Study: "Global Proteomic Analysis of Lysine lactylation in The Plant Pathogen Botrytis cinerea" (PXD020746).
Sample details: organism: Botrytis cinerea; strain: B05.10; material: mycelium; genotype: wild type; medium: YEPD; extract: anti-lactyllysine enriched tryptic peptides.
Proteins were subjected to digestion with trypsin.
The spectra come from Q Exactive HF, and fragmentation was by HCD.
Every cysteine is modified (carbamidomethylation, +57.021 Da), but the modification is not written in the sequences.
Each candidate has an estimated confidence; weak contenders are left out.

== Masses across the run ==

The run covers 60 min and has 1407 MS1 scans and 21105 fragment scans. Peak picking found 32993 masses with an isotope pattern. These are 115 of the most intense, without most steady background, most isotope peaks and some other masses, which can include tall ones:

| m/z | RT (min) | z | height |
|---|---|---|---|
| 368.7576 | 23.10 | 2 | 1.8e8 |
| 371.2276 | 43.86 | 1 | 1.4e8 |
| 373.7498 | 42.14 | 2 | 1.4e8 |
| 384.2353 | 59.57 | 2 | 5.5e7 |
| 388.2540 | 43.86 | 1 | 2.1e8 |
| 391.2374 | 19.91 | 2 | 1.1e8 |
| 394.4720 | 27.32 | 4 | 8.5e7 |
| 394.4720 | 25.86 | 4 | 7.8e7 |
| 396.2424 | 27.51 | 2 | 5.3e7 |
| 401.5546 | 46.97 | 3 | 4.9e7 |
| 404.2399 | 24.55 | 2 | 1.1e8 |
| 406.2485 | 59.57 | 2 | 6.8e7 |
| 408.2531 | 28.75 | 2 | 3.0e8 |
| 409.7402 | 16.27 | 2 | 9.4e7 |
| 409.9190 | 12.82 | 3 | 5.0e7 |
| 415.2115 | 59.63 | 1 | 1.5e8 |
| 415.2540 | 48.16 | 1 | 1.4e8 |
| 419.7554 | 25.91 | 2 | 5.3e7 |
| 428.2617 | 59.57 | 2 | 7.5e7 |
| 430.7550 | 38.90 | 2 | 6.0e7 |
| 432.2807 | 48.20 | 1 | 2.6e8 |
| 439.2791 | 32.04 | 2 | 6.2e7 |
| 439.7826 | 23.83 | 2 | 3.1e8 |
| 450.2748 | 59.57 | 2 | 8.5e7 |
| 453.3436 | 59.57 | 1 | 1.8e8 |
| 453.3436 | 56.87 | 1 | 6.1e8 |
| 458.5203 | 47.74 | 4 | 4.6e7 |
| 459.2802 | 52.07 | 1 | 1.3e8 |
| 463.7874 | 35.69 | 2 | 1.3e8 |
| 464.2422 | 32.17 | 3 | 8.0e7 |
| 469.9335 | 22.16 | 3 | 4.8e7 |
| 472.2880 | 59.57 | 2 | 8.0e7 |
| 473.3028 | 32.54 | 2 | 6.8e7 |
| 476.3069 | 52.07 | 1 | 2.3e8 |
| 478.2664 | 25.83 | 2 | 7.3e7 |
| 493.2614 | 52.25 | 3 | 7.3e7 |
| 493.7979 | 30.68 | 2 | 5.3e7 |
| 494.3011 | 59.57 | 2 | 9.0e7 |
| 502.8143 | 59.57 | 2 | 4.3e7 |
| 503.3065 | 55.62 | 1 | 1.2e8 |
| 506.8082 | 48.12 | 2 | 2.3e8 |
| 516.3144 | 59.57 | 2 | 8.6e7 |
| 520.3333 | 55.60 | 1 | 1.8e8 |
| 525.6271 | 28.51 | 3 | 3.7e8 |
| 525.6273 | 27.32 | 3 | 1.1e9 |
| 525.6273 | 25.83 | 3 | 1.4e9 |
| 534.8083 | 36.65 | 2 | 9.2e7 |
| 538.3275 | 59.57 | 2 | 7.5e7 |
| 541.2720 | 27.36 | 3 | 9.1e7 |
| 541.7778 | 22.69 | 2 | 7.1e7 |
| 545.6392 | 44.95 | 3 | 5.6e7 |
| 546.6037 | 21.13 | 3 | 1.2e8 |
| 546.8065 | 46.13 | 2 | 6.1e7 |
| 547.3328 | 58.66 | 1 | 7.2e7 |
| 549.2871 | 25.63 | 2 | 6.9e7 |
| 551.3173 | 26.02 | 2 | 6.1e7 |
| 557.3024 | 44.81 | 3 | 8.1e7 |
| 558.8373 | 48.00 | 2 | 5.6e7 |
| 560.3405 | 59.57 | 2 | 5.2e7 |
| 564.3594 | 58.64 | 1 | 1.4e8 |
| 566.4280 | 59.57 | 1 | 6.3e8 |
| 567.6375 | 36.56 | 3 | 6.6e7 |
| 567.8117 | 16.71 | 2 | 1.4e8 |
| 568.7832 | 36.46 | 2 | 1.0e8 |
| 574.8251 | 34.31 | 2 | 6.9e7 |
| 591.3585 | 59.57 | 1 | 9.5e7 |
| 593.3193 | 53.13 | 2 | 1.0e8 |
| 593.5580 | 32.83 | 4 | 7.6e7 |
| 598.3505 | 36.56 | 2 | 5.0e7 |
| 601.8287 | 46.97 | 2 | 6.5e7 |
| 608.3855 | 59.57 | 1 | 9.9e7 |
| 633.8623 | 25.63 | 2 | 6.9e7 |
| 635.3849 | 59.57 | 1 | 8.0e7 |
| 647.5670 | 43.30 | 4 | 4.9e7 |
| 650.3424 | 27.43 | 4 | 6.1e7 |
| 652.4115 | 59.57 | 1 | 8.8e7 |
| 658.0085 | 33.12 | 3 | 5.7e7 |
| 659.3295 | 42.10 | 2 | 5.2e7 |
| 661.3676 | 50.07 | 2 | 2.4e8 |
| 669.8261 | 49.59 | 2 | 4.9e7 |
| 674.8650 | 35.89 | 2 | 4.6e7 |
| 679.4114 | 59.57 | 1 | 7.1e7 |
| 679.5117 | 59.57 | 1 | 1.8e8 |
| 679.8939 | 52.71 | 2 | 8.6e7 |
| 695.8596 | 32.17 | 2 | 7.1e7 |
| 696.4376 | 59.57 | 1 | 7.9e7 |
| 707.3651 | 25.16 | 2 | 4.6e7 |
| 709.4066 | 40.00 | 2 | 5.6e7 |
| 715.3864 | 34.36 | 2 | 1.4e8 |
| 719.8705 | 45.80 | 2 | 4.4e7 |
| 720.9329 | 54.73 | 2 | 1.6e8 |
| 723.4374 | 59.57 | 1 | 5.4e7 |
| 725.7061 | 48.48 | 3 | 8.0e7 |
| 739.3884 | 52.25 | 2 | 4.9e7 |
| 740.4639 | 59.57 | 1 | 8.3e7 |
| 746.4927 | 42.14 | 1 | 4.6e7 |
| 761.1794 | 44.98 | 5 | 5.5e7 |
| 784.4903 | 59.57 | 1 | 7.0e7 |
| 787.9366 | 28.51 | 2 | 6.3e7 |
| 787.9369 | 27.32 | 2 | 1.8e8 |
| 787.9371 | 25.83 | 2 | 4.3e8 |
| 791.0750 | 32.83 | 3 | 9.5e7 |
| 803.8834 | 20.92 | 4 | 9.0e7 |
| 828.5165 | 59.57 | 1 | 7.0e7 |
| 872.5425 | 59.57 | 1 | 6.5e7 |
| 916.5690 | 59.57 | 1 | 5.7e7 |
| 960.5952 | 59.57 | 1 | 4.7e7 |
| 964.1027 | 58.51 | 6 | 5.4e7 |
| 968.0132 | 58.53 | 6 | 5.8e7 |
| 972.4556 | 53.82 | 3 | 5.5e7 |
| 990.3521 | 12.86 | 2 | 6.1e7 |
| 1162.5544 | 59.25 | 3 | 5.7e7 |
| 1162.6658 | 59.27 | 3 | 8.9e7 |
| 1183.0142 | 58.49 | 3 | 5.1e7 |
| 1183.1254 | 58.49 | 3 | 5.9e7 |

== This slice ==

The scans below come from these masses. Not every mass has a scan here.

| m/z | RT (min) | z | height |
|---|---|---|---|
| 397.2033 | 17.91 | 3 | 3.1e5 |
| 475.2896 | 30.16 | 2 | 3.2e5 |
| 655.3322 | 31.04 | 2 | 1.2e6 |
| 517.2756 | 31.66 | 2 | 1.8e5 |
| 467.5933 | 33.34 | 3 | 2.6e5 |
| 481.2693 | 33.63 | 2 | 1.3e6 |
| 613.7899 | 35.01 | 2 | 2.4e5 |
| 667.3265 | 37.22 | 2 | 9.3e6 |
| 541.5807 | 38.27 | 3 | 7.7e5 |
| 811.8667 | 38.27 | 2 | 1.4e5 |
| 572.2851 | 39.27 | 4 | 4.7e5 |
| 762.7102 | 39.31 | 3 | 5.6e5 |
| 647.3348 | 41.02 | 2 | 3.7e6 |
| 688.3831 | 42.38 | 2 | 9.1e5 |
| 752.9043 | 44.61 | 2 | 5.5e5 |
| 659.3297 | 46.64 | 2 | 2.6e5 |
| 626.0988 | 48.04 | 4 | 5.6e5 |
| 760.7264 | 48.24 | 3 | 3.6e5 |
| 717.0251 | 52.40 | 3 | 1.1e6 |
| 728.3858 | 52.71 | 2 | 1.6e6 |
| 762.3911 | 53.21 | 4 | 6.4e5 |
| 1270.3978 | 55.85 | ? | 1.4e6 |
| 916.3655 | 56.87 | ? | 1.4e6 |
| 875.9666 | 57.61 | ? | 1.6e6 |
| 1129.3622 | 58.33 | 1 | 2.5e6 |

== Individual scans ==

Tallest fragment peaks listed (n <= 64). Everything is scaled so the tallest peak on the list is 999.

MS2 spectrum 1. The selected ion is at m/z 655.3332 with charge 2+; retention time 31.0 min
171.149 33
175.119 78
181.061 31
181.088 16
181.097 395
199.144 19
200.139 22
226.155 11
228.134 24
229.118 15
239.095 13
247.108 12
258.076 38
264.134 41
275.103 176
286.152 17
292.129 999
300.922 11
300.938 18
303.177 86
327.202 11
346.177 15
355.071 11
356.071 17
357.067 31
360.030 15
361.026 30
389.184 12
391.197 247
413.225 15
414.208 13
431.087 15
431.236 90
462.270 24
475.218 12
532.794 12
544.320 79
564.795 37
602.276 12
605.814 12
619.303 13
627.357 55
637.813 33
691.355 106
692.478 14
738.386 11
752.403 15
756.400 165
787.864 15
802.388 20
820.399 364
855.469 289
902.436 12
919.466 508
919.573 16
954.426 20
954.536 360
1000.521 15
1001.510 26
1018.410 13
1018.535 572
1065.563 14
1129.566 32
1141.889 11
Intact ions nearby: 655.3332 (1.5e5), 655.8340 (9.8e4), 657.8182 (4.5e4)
Best candidate: YQVVEM[Oxidation]LQQR
Certainty: confident
Identified fragments: 292.129 is b2 | 1018.535 is y8 | 919.466 is y7 | 820.399 is y6 | 954.536 is y8-CH4SO | 855.469 is y7-CH4SO | 391.197 is b3 | 275.103 is b2-NH3 | 756.400 is y6-CH4SO | 691.355 is y5 | 431.236 is y3 | 303.177 is y2 | 544.320 is y4 | 175.119 is y1 | 627.357 is y5-CH4SO | 264.134 is a2 | 564.795 is y9-H2O^2 | 171.149 is internal VV-CO | 1129.566 is y9-NH3 | 1001.510 is y8-NH3 | 228.134 is internal QV | 200.139 is internal QV-CO | 802.388 is y6-H2O | 199.144 is internal VV | 286.152 is y2-NH3 | 1000.521 is y8-H2O | 413.225 is y3-H2O | 229.118 is internal VE | 414.208 is y3-NH3 | 619.303 is b5 | 602.276 is b5-NH3 | 902.436 is y7-NH3 | 389.184 is internal M[Oxidation]LQ | 327.202 is internal QVV

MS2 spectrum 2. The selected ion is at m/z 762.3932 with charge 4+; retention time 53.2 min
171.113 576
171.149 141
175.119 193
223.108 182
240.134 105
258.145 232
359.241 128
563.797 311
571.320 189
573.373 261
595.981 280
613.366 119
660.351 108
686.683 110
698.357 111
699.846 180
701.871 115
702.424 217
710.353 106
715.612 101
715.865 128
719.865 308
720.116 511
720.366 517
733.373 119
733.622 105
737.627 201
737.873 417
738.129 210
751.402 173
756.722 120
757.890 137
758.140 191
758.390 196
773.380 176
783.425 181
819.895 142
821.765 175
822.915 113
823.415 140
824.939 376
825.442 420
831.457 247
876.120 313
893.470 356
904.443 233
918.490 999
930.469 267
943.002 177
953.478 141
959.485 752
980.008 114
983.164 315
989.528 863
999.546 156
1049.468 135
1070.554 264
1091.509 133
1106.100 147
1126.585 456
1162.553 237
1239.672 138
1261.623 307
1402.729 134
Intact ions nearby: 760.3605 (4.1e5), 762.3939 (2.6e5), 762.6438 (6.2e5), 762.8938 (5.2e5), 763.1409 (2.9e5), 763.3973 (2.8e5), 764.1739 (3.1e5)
Best candidate: VASYYDHNVLVHFVYLHASEETLLAR
Certainty: confident
Identified fragments: 918.490 is y8 | 989.528 is y9 | 959.485 is y24^3 | 171.113 is b2 | 720.366 is y24^4+2i | 720.116 is y24^4+i | 1126.585 is y10 | 825.442 is y14^2+i | 737.873 is y25^4+i | 824.939 is y14^2 | 893.470 is y15^2 | 983.164 is y25^3 | 876.120 is y22^3 | 563.797 is y10^2 | 719.865 is y24^4 | 1261.623 is b11 | 595.981 is y15^3 | 930.469 is y23^3 | 573.373 is y5 | 831.457 is y7 | 1162.553 is b10 | 904.443 is b15^2 | 258.145 is b3 | 738.129 is y25^4+2i | 737.627 is y25^4 | 758.390 is p-NH3^4+i | 175.119 is y1 | 758.140 is p-NH3^4 | 783.425 is y20^3 | 699.846 is b12^2 | 943.002 is y16^2 | 773.380 is b13^2 | 821.765 is y21^3 | 751.402 is y13^2 | 999.546 is y17^2 | 1106.100 is y19^2 | 823.415 is b14^2+i | 1239.672 is y11 | 757.890 is p-H2O^4 | 1049.468 is b9 | 1402.729 is y12 | 359.241 is y3 | 701.871 is y12^2 | 822.915 is b14^2 | 686.683 is b17^3 | 710.353 is b18^3 | 240.134 is b3-H2O

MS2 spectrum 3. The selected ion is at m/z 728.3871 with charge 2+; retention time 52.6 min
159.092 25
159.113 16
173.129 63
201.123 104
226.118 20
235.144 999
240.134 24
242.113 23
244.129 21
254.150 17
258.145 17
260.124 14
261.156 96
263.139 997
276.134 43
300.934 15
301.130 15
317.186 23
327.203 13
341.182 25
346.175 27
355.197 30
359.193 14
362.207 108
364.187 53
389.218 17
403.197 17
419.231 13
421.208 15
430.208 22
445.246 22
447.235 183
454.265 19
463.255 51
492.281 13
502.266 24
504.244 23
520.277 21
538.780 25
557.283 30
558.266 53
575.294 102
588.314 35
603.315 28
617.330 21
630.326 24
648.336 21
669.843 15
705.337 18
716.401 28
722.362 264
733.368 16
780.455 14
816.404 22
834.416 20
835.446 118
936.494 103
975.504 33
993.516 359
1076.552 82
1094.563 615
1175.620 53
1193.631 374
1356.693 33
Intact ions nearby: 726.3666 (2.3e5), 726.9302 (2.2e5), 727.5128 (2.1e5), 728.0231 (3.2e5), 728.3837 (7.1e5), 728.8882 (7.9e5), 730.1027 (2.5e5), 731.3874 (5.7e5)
Best candidate: VYVTGTIFQWNK
Certainty: confident
Identified fragments: 235.144 is a2 | 263.139 is b2 | 1094.563 is y9 | 1193.631 is y10 | 993.516 is y8 | 722.362 is y5 | 447.235 is y3 | 835.446 is y6 | 362.207 is b3 | 201.123 is internal VT | 936.494 is y7 | 575.294 is y4 | 261.156 is y2 | 1076.552 is y9-H2O | 173.129 is internal VT-CO | 364.187 is internal YVT | 1175.620 is y10-H2O | 558.266 is y4-NH3 | 463.255 is b4 | 276.134 is internal FQ | 588.314 is y10-H2O^2 | 975.504 is y8-H2O | 1356.693 is y11 | 557.283 is y4-H2O | 716.401 is b7-H2O | 603.315 is b6-H2O | 346.175 is internal YVT-H2O | 159.092 is Imm-W | 538.780 is y9-H2O^2 | 240.134 is internal VTG-H2O | 502.266 is b5-H2O | 242.113 is internal TGT-H2O | 430.208 is y3-NH3 | 445.246 is b4-H2O | 244.129 is y2-NH3 | 520.277 is b5 | 705.337 is y5-NH3 | 389.218 is internal IFQ | 258.145 is internal VTG | 669.843 is y11-H2O^2 | 301.130 is internal WN | 421.208 is internal YVTG | 260.124 is internal TGT | 359.193 is internal VTGT | 419.231 is internal GTIF | 492.281 is a5

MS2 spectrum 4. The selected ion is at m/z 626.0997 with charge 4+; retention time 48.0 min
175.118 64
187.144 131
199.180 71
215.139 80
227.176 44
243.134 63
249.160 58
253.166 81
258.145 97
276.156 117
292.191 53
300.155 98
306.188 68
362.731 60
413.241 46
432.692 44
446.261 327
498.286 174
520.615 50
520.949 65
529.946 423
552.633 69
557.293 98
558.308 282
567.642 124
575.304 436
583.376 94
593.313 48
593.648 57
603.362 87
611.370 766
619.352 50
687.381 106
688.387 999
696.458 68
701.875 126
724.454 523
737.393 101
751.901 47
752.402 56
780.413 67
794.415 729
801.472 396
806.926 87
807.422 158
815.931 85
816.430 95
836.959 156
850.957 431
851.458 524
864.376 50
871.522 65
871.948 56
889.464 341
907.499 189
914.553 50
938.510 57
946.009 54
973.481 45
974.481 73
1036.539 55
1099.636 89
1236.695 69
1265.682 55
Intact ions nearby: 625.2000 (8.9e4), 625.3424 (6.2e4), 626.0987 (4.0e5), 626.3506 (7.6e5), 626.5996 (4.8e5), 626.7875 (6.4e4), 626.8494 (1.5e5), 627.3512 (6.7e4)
Best candidate: LRPMLIFQEHHANILLEGLEK
Certainty: confident
Identified fragments: 688.387 is y6 | 611.370 is b5 | 794.415 is b13^2 | 851.458 is b14^2+i | 724.454 is b6 | 575.304 is y5 | 850.957 is b14^2 | 529.946 is b13^3 | 801.472 is y7 | 889.464 is y15^2 | 446.261 is y4 | 907.499 is b15^2 | 498.286 is b4 | 807.422 is y14-NH3^2 | 701.875 is b11^2 | 567.642 is b14^3 | 276.156 is y2 | 687.381 is y12^2 | 737.393 is b12^2 | 557.293 is y5-H2O | 300.155 is internal LEG | 258.145 is y2-H2O | 816.430 is y14^2+i | 583.376 is a5 | 1099.636 is y10 | 806.926 is y14-H2O^2 | 815.931 is y14^2 | 253.166 is b2-NH3 | 215.139 is internal LE-CO | 199.180 is internal LI-CO | 1236.695 is y11 | 696.458 is a6 | 306.188 is b5^2 | 871.522 is b7 | 175.118 is b3-H2O^2 | 243.134 is internal LE | 362.731 is b6^2 | 593.648 is y15^3+i | 752.402 is y13^2+i | 1265.682 is b10 | 946.009 is y16^2 | 914.553 is y8 | 593.313 is y15^3 | 751.901 is y13^2 | 413.241 is internal LLEG | 227.176 is internal LI

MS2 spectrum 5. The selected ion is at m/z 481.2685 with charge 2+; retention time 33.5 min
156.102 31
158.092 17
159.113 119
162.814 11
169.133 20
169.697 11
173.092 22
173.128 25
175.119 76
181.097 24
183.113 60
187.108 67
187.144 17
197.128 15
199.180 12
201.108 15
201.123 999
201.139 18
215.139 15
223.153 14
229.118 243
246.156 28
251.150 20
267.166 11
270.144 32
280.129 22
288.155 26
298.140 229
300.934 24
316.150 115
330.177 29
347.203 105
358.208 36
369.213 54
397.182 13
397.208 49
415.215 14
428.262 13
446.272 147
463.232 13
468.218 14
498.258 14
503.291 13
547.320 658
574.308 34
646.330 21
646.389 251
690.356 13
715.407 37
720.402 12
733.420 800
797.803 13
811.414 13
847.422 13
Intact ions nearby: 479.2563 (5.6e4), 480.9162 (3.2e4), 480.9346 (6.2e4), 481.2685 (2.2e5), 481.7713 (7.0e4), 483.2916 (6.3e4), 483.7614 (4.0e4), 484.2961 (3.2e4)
Best candidate: DLSVTVTAR
Certainty: confident
Identified fragments: 201.123 is a2 | 733.420 is y7 | 547.320 is y5 | 646.389 is y6 | 229.118 is b2 | 298.140 is b3-H2O | 446.272 is y4 | 159.113 is internal SV-CO | 316.150 is b3 | 347.203 is y3 | 175.119 is y1 | 187.108 is internal SV | 397.208 is b4-H2O | 715.407 is y7-H2O | 358.208 is y7-H2O^2 | 330.177 is y3-NH3 | 246.156 is y2 | 288.155 is a3 | 173.092 is internal TA | 158.092 is y1-NH3 | 415.215 is b4 | 498.258 is b5-H2O | 428.262 is y4-H2O

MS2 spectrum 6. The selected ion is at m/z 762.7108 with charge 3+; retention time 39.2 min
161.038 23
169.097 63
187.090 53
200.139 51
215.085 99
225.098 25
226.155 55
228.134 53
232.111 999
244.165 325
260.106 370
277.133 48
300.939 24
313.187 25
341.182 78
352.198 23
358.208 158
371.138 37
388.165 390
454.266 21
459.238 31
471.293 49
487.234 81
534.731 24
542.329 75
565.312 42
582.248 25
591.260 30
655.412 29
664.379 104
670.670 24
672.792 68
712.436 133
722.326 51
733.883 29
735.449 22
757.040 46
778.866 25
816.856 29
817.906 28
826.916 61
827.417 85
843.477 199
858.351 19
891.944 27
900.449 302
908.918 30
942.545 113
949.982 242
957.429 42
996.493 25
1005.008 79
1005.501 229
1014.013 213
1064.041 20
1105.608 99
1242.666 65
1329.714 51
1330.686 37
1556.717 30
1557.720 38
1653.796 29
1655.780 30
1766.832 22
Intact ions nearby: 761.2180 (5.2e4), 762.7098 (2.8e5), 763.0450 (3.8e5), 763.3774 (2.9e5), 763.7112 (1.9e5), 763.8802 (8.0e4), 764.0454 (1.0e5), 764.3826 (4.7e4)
Best candidate: CVQVFEGHSHYVMGLAINPK
Certainty: confident
Identified fragments: 232.111 is a2 | 388.165 is b3 | 260.106 is b2 | 244.165 is y2 | 900.449 is y16^2 | 949.982 is y17^2 | 1005.501 is y18-NH3^2 | 1014.013 is y18^2 | 843.477 is y8 | 358.208 is y3 | 712.436 is y7 | 942.545 is y9 | 1105.608 is y10 | 827.417 is y15^2+i | 487.234 is b4 | 1005.008 is y18-H2O^2 | 341.182 is y3-NH3 | 542.329 is y5 | 672.792 is b11^2 | 1242.666 is y11 | 826.916 is y15^2 | 226.155 is y2-H2O | 228.134 is internal VQ | 200.139 is internal VQ-CO | 722.326 is b12^2 | 471.293 is y4 | 757.040 is p-NH3^3 | 957.429 is b8 | 371.138 is b3-NH3 | 459.238 is a4 | 591.260 is b10^2 | 655.412 is y6 | 733.883 is y13^2 | 817.906 is y15-H2O^2 | 891.944 is y16-NH3^2 | 225.098 is internal HS | 454.266 is y4-NH3

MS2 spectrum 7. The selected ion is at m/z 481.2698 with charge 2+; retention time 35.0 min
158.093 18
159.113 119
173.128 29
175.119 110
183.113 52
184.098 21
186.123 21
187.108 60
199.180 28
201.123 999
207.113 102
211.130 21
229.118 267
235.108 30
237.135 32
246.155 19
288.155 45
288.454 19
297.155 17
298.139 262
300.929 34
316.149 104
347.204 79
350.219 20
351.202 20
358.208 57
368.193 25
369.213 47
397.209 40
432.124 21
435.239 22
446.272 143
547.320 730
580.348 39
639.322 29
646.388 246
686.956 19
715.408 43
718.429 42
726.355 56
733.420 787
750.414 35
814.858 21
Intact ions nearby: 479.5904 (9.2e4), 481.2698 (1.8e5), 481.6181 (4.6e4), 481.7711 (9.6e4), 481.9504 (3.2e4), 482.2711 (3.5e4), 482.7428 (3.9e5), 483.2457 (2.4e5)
The same precursor as scan 5. The peaks in common include scan 5's b3, y1, y2, y3, y4, y5, y6 and y7.
Best candidate: DLSVTVTAR
Certainty: confident
Identified fragments: 201.123 is a2 | 733.420 is y7 | 547.320 is y5 | 229.118 is b2 | 298.139 is b3-H2O | 646.388 is y6 | 446.272 is y4 | 159.113 is internal SV-CO | 175.119 is y1 | 316.149 is b3 | 347.204 is y3 | 187.108 is internal SV | 358.208 is y7-H2O^2 | 288.155 is a3 | 715.408 is y7-H2O | 397.209 is b4-H2O | 246.155 is y2 | 158.093 is y1-NH3

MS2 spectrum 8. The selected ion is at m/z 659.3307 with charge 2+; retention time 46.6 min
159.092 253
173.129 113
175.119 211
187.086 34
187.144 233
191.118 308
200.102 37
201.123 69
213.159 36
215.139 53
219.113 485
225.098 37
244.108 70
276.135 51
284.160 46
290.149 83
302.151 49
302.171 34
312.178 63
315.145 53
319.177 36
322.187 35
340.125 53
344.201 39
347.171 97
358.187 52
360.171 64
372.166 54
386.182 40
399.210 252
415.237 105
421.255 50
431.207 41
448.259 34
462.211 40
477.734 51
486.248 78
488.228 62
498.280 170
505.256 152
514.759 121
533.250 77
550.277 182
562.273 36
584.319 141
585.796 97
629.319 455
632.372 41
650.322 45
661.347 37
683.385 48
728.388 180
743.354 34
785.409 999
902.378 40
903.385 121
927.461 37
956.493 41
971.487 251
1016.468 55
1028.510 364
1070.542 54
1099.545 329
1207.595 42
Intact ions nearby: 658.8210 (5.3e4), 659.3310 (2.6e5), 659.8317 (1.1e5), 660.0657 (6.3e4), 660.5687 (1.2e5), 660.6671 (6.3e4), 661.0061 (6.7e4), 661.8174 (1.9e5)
Best candidate: FAAGWGVMVSHR
Certainty: confident
Identified fragments: 785.409 is y7 | 219.113 is b2 | 629.319 is y5 | 1028.510 is y9 | 1099.545 is y10 | 191.118 is a2 | 159.092 is Imm-W | 399.210 is y3 | 971.487 is y8 | 175.119 is y1 | 550.277 is y10^2 | 728.388 is y6 | 498.280 is y4 | 505.256 is a5 | 514.759 is y9^2 | 585.796 is y11^2 | 347.171 is b4 | 290.149 is b3 | 486.248 is y8^2 | 533.250 is b5 | 244.108 is internal GW | 312.178 is y2 | 372.166 is internal AGWG | 315.145 is internal AGW | 477.734 is y8-NH3^2 | 650.322 is p-H2O^2 | 386.182 is internal AAGW | 200.102 is internal AAG | 225.098 is internal SH | 319.177 is a4

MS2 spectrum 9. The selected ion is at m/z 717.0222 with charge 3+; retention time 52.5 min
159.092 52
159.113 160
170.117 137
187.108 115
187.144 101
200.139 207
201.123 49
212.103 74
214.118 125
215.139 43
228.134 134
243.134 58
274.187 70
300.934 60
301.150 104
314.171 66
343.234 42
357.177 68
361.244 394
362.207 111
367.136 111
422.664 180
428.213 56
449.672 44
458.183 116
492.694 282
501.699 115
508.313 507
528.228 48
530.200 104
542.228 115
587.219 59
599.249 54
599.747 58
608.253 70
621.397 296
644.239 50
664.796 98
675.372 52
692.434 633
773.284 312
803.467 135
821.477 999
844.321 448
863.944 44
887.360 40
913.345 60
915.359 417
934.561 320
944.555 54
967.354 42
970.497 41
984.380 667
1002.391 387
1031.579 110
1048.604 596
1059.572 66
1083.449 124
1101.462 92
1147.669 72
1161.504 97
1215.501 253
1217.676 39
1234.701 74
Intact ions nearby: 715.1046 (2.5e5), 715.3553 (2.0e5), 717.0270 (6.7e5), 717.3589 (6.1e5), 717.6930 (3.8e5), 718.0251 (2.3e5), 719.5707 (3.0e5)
Best candidate: NDHYGGEAASVNIEALFK[hydroxyisobutyryl]K
Certainty: fairly confident
Identified fragments: 821.477 is y6 | 984.380 is b10-H2O | 692.434 is y5 | 1048.604 is y8 | 508.313 is y3 | 844.321 is b8 | 915.359 is b9 | 361.244 is y2 | 1002.391 is b10 | 934.561 is y7 | 773.284 is b7 | 621.397 is y4 | 492.694 is b10-H2O^2 | 1215.501 is b12 | 200.139 is internal NI-CO | 422.664 is b8^2 | 159.113 is internal SV-CO | 803.467 is y6-H2O | 228.134 is internal NI | 214.118 is internal VN | 1083.449 is b11-H2O | 458.183 is b9^2 | 501.699 is b10^2 | 187.108 is internal SV | 542.228 is b11-H2O^2 | 362.207 is internal FK[hydroxyisobutyryl] | 367.136 is b3 | 1031.579 is y8-NH3 | 530.200 is b4 | 301.150 is internal SVN | 664.796 is b13^2 | 1101.462 is b11 | 1234.701 is y10 | 1147.669 is y9 | 608.253 is b12^2 | 357.177 is internal NIE | 314.171 is internal IEA | 587.219 is b5 | 599.747 is b12-NH3^2 | 243.134 is internal IE | 428.213 is internal NIEA | 599.249 is b12-H2O^2 | 644.239 is b6 | 449.672 is b9-NH3^2 | 215.139 is internal IE-CO | 343.234 is y2-H2O | 887.360 is a9 | 1217.676 is y10-NH3

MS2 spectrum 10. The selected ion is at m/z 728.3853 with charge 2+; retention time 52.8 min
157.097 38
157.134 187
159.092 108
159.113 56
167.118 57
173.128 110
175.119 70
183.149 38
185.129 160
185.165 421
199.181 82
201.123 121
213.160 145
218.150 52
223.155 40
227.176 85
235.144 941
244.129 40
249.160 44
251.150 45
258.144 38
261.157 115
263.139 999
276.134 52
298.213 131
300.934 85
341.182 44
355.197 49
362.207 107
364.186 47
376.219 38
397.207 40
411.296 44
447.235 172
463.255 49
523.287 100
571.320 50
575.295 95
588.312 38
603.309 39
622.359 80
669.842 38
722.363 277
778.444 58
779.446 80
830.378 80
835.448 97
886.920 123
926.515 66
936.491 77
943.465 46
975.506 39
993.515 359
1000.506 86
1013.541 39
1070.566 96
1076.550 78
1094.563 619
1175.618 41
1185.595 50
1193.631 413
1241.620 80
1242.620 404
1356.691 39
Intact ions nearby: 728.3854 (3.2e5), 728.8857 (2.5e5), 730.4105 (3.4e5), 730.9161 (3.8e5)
The same precursor as scan 3 and at about the same time. Shared peaks include that scan's y4, y5, y6, y7, y8, y9, y10 and y11.
Best candidate: VYVTGTIFQWNK
Certainty: confident
Identified fragments: 263.139 is b2 | 235.144 is a2 | 1094.563 is y9 | 1193.631 is y10 | 993.515 is y8 | 722.363 is y5 | 447.235 is y3 | 201.123 is internal VT | 261.157 is y2 | 173.128 is internal VT-CO | 159.092 is Imm-W | 362.207 is b3 | 835.448 is y6 | 575.295 is y4 | 1076.550 is y9-H2O | 936.491 is y7 | 276.134 is internal FQ | 463.255 is b4 | 364.186 is internal YVT | 1175.618 is y10-H2O | 244.129 is y2-NH3 | 1356.691 is y11 | 603.309 is b6-H2O | 975.506 is y8-H2O | 588.312 is y10-H2O^2 | 258.144 is internal VTG | 669.842 is y11-H2O^2

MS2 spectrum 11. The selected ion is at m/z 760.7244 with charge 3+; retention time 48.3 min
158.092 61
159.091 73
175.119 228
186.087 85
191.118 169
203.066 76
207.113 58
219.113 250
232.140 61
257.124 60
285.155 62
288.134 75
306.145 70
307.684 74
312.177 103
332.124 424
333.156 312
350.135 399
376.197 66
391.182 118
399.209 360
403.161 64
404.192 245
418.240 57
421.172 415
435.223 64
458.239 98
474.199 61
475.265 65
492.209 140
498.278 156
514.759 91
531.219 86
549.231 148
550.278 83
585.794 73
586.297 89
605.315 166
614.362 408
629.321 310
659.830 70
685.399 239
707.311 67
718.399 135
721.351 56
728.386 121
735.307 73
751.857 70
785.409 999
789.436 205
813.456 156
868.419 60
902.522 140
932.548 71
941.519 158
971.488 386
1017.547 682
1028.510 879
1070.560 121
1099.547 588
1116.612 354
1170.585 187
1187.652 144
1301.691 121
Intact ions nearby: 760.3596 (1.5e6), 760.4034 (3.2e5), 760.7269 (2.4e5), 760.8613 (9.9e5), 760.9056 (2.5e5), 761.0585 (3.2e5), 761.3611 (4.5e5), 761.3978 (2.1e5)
Best candidate: YGK[hydroxyisobutyryl]ASQFVSGVEGAQAPVSVGR
Certainty: fairly confident
Identified fragments: 614.362 is y6 | 685.399 is y7 | 175.119 is y1 | 605.315 is y13-NH3^2 | 941.519 is y10 | 813.456 is y8 | 1070.560 is y11 | 307.684 is y6^2 | 435.223 is b3 | 158.092 is y1-NH3 | 232.140 is y2 | 868.419 is b7 | 418.240 is y4 | 721.351 is b6

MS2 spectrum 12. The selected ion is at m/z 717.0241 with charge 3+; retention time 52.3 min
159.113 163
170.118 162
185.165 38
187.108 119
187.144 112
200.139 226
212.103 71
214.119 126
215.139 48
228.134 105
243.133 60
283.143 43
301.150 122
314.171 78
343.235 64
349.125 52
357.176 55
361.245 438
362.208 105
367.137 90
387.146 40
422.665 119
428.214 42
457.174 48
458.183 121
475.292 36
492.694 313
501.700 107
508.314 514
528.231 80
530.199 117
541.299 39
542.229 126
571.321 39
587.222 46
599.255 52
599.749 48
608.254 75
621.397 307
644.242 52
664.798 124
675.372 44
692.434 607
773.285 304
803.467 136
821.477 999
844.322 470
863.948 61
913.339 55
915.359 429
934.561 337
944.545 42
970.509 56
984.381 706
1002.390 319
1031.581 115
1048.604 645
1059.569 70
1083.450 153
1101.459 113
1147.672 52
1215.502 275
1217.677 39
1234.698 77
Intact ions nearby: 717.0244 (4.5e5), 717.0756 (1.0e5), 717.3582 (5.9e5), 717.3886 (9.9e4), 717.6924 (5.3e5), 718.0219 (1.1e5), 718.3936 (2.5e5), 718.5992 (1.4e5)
The same precursor as scan 9 and at about the same time. The peaks in common include that scan's y3, y4, y5, y6, y7, y8, y9 and y10.
Best candidate: NDHYGGEAASVNIEALFK[hydroxyisobutyryl]K
Certainty: fairly confident
Identified fragments: 821.477 is y6 | 984.381 is b10-H2O | 1048.604 is y8 | 692.434 is y5 | 508.314 is y3 | 844.322 is b8 | 361.245 is y2 | 915.359 is b9 | 934.561 is y7 | 1002.390 is b10 | 492.694 is b10-H2O^2 | 621.397 is y4 | 773.285 is b7 | 1215.502 is b12 | 200.139 is internal NI-CO | 159.113 is internal SV-CO | 1083.450 is b11-H2O | 803.467 is y6-H2O | 214.119 is internal VN | 542.229 is b11-H2O^2 | 664.798 is b13^2 | 301.150 is internal SVN | 458.183 is b9^2 | 422.665 is b8^2 | 187.108 is internal SV | 530.199 is b4 | 1031.581 is y8-NH3 | 1101.459 is b11 | 501.700 is b10^2 | 228.134 is internal NI | 362.208 is internal FK[hydroxyisobutyryl] | 367.137 is b3 | 314.171 is internal IEA | 1234.698 is y10 | 608.254 is b12^2 | 343.235 is y2-H2O | 243.133 is internal IE | 357.176 is internal NIE | 644.242 is b6 | 349.125 is b3-H2O | 1147.672 is y9 | 599.255 is b12-H2O^2 | 215.139 is internal IE-CO | 587.222 is b5 | 428.214 is internal NIEA | 387.146 is b7^2 | 1217.677 is y10-NH3 | 475.292 is internal LFK[hydroxyisobutyryl]

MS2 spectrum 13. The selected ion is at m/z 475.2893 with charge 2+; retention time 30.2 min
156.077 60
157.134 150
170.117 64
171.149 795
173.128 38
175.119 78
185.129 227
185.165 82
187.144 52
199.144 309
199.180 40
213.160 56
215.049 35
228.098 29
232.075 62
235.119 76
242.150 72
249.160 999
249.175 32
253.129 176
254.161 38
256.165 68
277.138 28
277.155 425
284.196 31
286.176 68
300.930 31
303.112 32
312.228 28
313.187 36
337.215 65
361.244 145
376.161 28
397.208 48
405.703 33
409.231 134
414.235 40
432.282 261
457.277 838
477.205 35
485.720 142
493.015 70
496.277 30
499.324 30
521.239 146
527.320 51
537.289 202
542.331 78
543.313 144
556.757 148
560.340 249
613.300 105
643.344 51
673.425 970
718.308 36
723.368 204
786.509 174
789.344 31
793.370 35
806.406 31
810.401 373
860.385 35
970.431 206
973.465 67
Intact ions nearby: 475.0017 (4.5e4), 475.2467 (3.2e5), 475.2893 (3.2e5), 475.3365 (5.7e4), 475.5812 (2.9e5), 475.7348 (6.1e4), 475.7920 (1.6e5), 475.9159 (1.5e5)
Best candidate: YLLQAK[hydroxyisobutyryl]K
Certainty: leaning
Close rivals: YLLQAKK[hydroxyisobutyryl] [doubtful]
The peaks do not settle the modification site.
Identified fragments (best match): 249.160 is a2 | 673.425 is y5 | 277.155 is b2 | 432.282 is y3 | 560.340 is y4 | 786.509 is y6 | 361.244 is y2 | 543.313 is y4-NH3 | 542.331 is y4-H2O | 337.215 is y5^2 | 527.320 is internal LQAK[hydroxyisobutyryl] | 414.235 is internal QAK[hydroxyisobutyryl] | 313.187 is internal LQA

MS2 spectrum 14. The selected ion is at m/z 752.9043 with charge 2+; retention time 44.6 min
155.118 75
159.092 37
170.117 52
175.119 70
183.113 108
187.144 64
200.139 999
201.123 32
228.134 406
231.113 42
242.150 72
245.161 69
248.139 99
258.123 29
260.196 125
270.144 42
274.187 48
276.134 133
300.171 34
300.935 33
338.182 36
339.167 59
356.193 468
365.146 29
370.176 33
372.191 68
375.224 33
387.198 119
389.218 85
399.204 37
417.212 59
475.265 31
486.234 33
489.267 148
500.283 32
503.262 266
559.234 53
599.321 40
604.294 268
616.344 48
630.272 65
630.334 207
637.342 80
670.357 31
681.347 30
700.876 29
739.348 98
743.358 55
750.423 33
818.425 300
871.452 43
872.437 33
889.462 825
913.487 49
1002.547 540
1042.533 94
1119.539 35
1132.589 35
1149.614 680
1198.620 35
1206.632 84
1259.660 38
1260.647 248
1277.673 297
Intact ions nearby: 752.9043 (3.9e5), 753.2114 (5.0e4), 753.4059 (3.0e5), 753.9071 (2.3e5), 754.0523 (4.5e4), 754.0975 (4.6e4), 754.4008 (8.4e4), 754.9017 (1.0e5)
Best candidate: NIQFIAK[hydroxyisobutyryl]DNDIK
Certainty: fairly confident
Identified fragments: 200.139 is a2 | 889.462 is y7 | 1149.614 is y9 | 1002.547 is y8 | 356.193 is b3 | 228.134 is b2 | 818.425 is y6 | 1277.673 is y10 | 604.294 is y5 | 503.262 is b4 | 1260.647 is y10-NH3 | 630.334 is y10-H2O^2 | 489.267 is y4 | 276.134 is internal QF | 260.196 is y2 | 248.139 is internal QF-CO | 389.218 is internal IQF | 242.150 is internal IQ | 339.167 is b3-NH3 | 559.234 is internal K[hydroxyisobutyryl]DND | 616.344 is b5 | 871.452 is y7-H2O | 599.321 is b5-NH3 | 1259.660 is y10-H2O | 338.182 is b3-H2O | 1132.589 is y9-NH3 | 872.437 is y7-NH3 | 375.224 is y3 | 486.234 is b4-NH3 | 670.357 is b6-NH3 | 475.265 is a4

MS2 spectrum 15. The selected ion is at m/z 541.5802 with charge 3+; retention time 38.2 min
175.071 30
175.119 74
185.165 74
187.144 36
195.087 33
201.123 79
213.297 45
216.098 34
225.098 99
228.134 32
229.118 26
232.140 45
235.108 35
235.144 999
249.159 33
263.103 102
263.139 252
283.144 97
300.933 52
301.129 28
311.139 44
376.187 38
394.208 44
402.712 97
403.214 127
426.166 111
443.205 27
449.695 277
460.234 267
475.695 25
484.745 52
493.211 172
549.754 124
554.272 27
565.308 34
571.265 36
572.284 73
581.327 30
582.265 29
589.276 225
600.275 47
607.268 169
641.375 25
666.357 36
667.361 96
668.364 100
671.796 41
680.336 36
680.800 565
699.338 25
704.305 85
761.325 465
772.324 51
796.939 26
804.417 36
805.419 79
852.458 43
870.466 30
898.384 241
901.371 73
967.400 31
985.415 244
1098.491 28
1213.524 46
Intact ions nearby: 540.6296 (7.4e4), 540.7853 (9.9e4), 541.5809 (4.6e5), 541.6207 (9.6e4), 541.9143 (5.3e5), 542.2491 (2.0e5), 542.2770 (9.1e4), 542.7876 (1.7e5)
Best candidate: VYFDISHGDEPMGR
Certainty: confident
Identified fragments: 235.144 is a2 | 680.800 is y12^2 | 761.325 is y7 | 449.695 is y8^2 | 460.234 is y4 | 263.139 is b2 | 985.415 is y9 | 898.384 is y8 | 589.276 is y5 | 493.211 is y9^2 | 607.268 is y11^2 | 549.754 is y10^2 | 426.166 is internal YFD | 263.103 is internal FD | 225.098 is internal SH | 283.144 is internal YF-CO | 704.305 is y6 | 201.123 is internal IS | 175.119 is y1 | 1213.524 is y11 | 232.140 is y2 | 311.139 is internal YF | 671.796 is y12-H2O^2 | 376.187 is internal FDI | 571.265 is y5-H2O | 235.108 is internal FD-CO | 195.087 is internal HG | 967.400 is y9-H2O | 1098.491 is y10 | 443.205 is y4-NH3 | 229.118 is internal DI

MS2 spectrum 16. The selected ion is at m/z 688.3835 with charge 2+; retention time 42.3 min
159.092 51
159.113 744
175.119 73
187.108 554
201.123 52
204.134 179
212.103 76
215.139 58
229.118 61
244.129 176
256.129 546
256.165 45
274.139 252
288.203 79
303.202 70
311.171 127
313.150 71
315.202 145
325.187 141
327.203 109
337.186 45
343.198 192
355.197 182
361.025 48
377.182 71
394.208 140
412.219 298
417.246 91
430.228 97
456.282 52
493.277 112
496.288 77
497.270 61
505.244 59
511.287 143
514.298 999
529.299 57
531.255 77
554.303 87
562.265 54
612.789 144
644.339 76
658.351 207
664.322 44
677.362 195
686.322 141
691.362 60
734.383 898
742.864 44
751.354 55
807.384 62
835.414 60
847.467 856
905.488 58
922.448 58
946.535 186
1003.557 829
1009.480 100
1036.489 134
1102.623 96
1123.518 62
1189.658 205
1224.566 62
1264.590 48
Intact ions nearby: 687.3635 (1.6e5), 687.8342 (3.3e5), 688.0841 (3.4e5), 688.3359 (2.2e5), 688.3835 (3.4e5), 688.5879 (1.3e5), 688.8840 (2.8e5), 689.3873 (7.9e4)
Best candidate: SVSVGVIGYPNVGK
Certainty: confident
Identified fragments: 514.298 is y5 | 734.383 is y7 | 847.467 is y8 | 1003.557 is y10 | 159.113 is a2 | 187.108 is b2 | 256.129 is b3-H2O | 412.219 is b5-H2O | 274.139 is b3 | 1189.658 is y12 | 677.362 is y6 | 343.198 is internal VSVG | 946.535 is y9 | 355.197 is b4-H2O | 204.134 is y2 | 244.129 is internal SVG | 511.287 is b6-H2O | 311.171 is internal PNV | 327.203 is internal GVIG | 430.228 is b5 | 1102.623 is y11 | 417.246 is y4 | 212.103 is internal PN | 303.202 is y3 | 497.270 is y5-NH3 | 529.299 is b6 | 256.165 is internal VGV
Probably co-isolated: APHINMSLDGVEIFTNSSGSHHELR (4+), giving 175.119 is y1 | 288.203 is y2 | 554.303 is y4 | 664.322 is b6 | 691.362 is y5 | 751.354 is b7 | 835.414 is y7 | 922.448 is y8 | 1009.480 is y9 | 1036.489 is b10 | 1123.518 is y10 | 1224.566 is y11 | 1264.590 is b12

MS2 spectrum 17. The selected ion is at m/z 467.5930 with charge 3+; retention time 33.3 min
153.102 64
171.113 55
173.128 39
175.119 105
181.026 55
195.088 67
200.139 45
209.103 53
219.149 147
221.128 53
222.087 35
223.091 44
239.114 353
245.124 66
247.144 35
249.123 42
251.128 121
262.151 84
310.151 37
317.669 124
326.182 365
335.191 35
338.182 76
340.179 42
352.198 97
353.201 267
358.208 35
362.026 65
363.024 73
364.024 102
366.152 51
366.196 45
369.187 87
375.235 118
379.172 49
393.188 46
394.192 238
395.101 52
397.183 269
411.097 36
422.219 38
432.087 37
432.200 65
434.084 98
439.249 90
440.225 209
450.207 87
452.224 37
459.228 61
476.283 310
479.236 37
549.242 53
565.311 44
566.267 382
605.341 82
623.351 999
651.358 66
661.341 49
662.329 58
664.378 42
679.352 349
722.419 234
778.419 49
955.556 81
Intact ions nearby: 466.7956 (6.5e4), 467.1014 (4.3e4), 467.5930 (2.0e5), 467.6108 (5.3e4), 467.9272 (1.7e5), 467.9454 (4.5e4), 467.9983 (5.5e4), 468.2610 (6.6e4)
Best candidate: TVHNNIVFTLSR
Certainty: fairly confident
Identified fragments: 623.351 is y5 | 566.267 is b5 | 679.352 is b6 | 476.283 is y4 | 353.201 is y6-NH3^2 | 722.419 is y6 | 219.149 is internal VF-CO | 375.235 is y3 | 175.119 is y1 | 262.151 is y2 | 605.341 is y5-H2O | 338.182 is b3 | 245.124 is y2-NH3 | 651.358 is a6 | 662.329 is b6-NH3 | 221.128 is internal FT-CO | 549.242 is b5-NH3 | 366.152 is internal HNN | 778.419 is b7 | 661.341 is b6-H2O | 249.123 is internal FT | 340.179 is b6^2 | 173.128 is a2 | 479.236 is internal HNNI | 452.224 is b4 | 358.208 is y3-NH3 | 247.144 is internal VF

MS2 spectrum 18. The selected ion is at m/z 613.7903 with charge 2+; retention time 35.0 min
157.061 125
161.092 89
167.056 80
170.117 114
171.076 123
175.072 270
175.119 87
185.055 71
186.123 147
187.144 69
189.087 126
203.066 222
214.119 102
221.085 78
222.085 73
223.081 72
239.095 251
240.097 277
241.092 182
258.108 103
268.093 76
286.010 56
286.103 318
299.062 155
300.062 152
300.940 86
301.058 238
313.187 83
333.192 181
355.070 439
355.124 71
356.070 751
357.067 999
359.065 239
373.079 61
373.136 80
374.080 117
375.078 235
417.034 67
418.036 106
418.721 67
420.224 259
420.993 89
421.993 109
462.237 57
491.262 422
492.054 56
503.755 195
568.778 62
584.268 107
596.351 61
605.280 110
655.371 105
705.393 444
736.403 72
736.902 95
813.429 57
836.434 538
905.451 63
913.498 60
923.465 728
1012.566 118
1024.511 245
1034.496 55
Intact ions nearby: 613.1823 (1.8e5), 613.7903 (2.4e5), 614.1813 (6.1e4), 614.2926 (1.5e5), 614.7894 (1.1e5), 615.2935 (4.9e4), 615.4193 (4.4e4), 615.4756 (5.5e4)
Best candidate: DSTSMK[hydroxyisobutyryl]ASWK
Certainty: fairly confident
Identified fragments: 923.465 is y7 | 836.434 is y6 | 705.393 is y5 | 491.262 is y4 | 286.103 is b3-H2O | 175.072 is a2 | 420.224 is y3 | 1024.511 is y8 | 203.066 is b2 | 503.755 is y8-H2O^2 | 333.192 is y2 | 605.280 is p-NH3^2 | 373.136 is b4-H2O | 185.055 is b2-H2O | 418.721 is y6^2 | 905.451 is y7-H2O | 462.237 is y7^2

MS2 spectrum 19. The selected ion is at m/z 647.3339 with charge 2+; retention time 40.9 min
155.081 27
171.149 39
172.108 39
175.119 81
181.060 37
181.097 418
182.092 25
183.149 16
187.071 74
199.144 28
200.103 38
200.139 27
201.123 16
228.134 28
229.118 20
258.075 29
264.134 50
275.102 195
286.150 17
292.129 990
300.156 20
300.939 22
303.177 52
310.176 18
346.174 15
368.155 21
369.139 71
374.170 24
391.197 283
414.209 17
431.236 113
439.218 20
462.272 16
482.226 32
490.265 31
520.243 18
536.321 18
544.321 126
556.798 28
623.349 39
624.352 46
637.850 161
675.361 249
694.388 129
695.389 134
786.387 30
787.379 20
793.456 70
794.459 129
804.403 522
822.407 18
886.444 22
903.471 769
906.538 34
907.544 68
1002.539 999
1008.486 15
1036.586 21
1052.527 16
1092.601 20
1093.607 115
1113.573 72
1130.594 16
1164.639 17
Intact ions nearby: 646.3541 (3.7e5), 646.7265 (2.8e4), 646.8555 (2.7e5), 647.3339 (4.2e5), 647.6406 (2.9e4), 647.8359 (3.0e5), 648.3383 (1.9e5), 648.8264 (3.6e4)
Compared with scan 1, this peptide measures about 16.00 Da lighter. Recurring here: scan 1's b2, b3, y1, y2, y3 and y4. Shifted by that mass: that scan's y5 to 675.361, y6 to 804.403, y7 to 903.471, y8 to 1002.539.
Best candidate: YQVVEMLQQR
Certainty: confident
Identified fragments: 1002.539 is y8 | 292.129 is b2 | 903.471 is y7 | 804.403 is y6 | 391.197 is b3 | 675.361 is y5 | 275.102 is b2-NH3 | 544.321 is y4 | 431.236 is y3 | 175.119 is y1 | 1113.573 is y9-NH3 | 303.177 is y2 | 264.134 is a2 | 171.149 is internal VV-CO | 490.265 is b4 | 786.387 is y6-H2O | 199.144 is internal VV | 228.134 is internal QV | 556.798 is y9-H2O^2 | 200.139 is internal QV-CO | 374.170 is b3-NH3 | 886.444 is y7-NH3 | 229.118 is internal VE | 787.379 is y6-NH3 | 414.209 is y3-NH3 | 286.150 is y2-NH3 | 1130.594 is y9 | 201.123 is internal VE-CO | 462.272 is a4

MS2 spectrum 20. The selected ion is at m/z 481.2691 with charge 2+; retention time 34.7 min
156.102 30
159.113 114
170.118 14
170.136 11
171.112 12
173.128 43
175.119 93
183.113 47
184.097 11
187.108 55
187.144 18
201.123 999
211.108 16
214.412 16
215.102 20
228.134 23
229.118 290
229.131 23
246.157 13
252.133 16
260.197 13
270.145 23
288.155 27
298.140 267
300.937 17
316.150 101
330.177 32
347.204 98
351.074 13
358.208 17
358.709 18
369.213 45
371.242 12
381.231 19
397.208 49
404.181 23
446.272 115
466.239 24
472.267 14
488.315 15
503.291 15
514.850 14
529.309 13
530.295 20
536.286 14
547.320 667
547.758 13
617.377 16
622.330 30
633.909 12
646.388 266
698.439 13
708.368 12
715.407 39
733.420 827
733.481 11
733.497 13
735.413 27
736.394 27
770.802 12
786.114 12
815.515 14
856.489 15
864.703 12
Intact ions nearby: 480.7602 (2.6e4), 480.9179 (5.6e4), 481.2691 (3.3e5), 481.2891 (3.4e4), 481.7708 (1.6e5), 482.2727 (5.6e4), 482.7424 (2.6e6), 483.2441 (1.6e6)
Same precursor as scan 5. Shared peaks include that scan's b3, y1, y2, y3, y4, y5, y6 and y7.
Best candidate: DLSVTVTAR
Certainty: confident
Identified fragments: 201.123 is a2 | 733.420 is y7 | 547.320 is y5 | 229.118 is b2 | 298.140 is b3-H2O | 646.388 is y6 | 446.272 is y4 | 159.113 is internal SV-CO | 316.150 is b3 | 347.204 is y3 | 175.119 is y1 | 187.108 is internal SV | 397.208 is b4-H2O | 715.407 is y7-H2O | 330.177 is y3-NH3 | 288.155 is a3 | 229.131 is y2-NH3 | 530.295 is y5-NH3 | 358.208 is y7-H2O^2 | 211.108 is b2-H2O | 472.267 is p-H2O^2 | 246.157 is y2 | 529.309 is y5-H2O

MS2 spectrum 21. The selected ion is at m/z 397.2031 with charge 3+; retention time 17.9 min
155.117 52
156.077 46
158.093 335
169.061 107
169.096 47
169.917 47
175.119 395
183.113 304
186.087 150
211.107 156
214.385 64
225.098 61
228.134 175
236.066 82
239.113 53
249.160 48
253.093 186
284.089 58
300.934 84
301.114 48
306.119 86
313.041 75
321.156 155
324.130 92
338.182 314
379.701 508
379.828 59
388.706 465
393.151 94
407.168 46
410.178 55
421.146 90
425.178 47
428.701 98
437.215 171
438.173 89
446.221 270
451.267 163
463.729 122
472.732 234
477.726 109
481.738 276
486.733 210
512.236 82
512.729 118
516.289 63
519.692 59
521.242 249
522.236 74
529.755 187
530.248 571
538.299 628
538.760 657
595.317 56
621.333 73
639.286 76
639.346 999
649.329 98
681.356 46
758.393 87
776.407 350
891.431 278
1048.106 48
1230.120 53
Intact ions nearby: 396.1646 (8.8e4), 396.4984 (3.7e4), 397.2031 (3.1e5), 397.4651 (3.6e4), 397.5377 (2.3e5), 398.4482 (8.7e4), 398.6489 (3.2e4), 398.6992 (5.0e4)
Best candidate: LNADHTSIYR
Certainty: confident
Identified fragments: 639.346 is y5 | 538.760 is y9^2 | 538.299 is y4 | 530.248 is y9-NH3^2 | 379.701 is y6-H2O^2 | 388.706 is y6^2 | 175.119 is y1 | 776.407 is y6 | 158.093 is y1-NH3 | 338.182 is y2 | 891.431 is y7 | 481.738 is y8^2 | 446.221 is y7^2 | 472.732 is y8-H2O^2 | 529.755 is y9-H2O^2 | 253.093 is internal DH | 228.134 is b2 | 437.215 is y7-H2O^2 | 451.267 is y3 | 211.107 is b2-NH3 | 321.156 is y2-NH3 | 186.087 is internal NA | 324.130 is internal ADH | 438.173 is internal NADH | 758.393 is y6-H2O | 621.333 is y5-H2O | 225.098 is internal DH-CO | 239.113 is internal HT | 301.114 is internal NAD | 425.178 is internal ADHT

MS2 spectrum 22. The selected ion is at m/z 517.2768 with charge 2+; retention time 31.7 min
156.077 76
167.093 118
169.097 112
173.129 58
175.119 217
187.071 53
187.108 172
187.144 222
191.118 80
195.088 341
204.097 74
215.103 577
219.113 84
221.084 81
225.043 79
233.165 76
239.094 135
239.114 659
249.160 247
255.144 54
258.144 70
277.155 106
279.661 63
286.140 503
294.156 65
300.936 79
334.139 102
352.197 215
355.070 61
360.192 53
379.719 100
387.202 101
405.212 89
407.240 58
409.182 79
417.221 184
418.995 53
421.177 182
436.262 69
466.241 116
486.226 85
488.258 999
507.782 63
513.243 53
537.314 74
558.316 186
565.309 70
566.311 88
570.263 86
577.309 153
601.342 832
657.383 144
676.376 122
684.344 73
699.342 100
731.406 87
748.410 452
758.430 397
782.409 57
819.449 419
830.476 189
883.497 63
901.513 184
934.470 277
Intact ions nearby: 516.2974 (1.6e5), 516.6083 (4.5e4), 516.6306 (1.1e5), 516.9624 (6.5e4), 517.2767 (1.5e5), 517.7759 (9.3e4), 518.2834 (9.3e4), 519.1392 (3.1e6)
Best candidate: VDAFIANAGR
Certainty: confident
Identified fragments: 488.258 is y5 | 601.342 is y6 | 215.103 is b2 | 286.140 is b3 | 748.410 is y7 | 819.449 is y8 | 934.470 is y9 | 175.119 is y1 | 417.221 is y4 | 187.108 is a2 | 334.139 is internal DAF | 219.113 is internal AF | 191.118 is internal AF-CO | 258.144 is a3 | 187.071 is internal DA

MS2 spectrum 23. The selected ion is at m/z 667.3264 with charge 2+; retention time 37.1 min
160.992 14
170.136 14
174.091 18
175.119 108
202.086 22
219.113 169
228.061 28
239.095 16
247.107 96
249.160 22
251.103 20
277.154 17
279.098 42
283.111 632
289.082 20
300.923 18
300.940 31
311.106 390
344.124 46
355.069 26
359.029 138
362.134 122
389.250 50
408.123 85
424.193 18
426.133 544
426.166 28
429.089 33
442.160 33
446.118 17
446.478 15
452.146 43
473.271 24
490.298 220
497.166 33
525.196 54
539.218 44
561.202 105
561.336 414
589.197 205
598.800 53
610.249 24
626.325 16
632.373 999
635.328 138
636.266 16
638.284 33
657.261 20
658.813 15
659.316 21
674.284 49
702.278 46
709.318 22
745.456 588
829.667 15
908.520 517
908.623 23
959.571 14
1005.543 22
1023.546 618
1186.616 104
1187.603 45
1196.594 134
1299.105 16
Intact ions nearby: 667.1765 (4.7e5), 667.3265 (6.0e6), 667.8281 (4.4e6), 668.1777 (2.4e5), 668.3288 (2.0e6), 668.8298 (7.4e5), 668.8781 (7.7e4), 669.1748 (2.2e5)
Best candidate: not identified

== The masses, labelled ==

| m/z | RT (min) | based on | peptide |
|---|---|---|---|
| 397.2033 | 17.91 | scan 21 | LNADHTSIYR |
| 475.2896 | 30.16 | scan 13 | YLLQAK[hydroxyisobutyryl]K (site uncertain) |
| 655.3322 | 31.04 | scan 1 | YQVVEM[Oxidation]LQQR |
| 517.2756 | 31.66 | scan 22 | VDAFIANAGR |
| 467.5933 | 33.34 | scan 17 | TVHNNIVFTLSR |
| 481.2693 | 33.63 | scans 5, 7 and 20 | DLSVTVTAR |
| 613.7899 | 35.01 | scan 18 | DSTSMK[hydroxyisobutyryl]ASWK |
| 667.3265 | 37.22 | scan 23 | no label |
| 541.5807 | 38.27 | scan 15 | VYFDISHGDEPMGR |
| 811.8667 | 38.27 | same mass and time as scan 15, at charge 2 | VYFDISHGDEPMGR |
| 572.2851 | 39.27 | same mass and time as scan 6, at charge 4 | CVQVFEGHSHYVMGLAINPK |
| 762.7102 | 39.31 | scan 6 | CVQVFEGHSHYVMGLAINPK |
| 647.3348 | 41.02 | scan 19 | YQVVEMLQQR |
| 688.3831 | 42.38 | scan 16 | SVSVGVIGYPNVGK |
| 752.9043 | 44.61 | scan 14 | NIQFIAK[hydroxyisobutyryl]DNDIK |
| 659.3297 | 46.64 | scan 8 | FAAGWGVMVSHR |
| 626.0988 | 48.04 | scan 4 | LRPMLIFQEHHANILLEGLEK |
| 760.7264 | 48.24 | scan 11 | YGK[hydroxyisobutyryl]ASQFVSGVEGAQAPVSVGR |
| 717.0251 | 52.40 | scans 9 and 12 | NDHYGGEAASVNIEALFK[hydroxyisobutyryl]K |
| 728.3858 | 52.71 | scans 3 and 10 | VYVTGTIFQWNK |
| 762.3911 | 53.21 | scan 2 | VASYYDHNVLVHFVYLHASEETLLAR |
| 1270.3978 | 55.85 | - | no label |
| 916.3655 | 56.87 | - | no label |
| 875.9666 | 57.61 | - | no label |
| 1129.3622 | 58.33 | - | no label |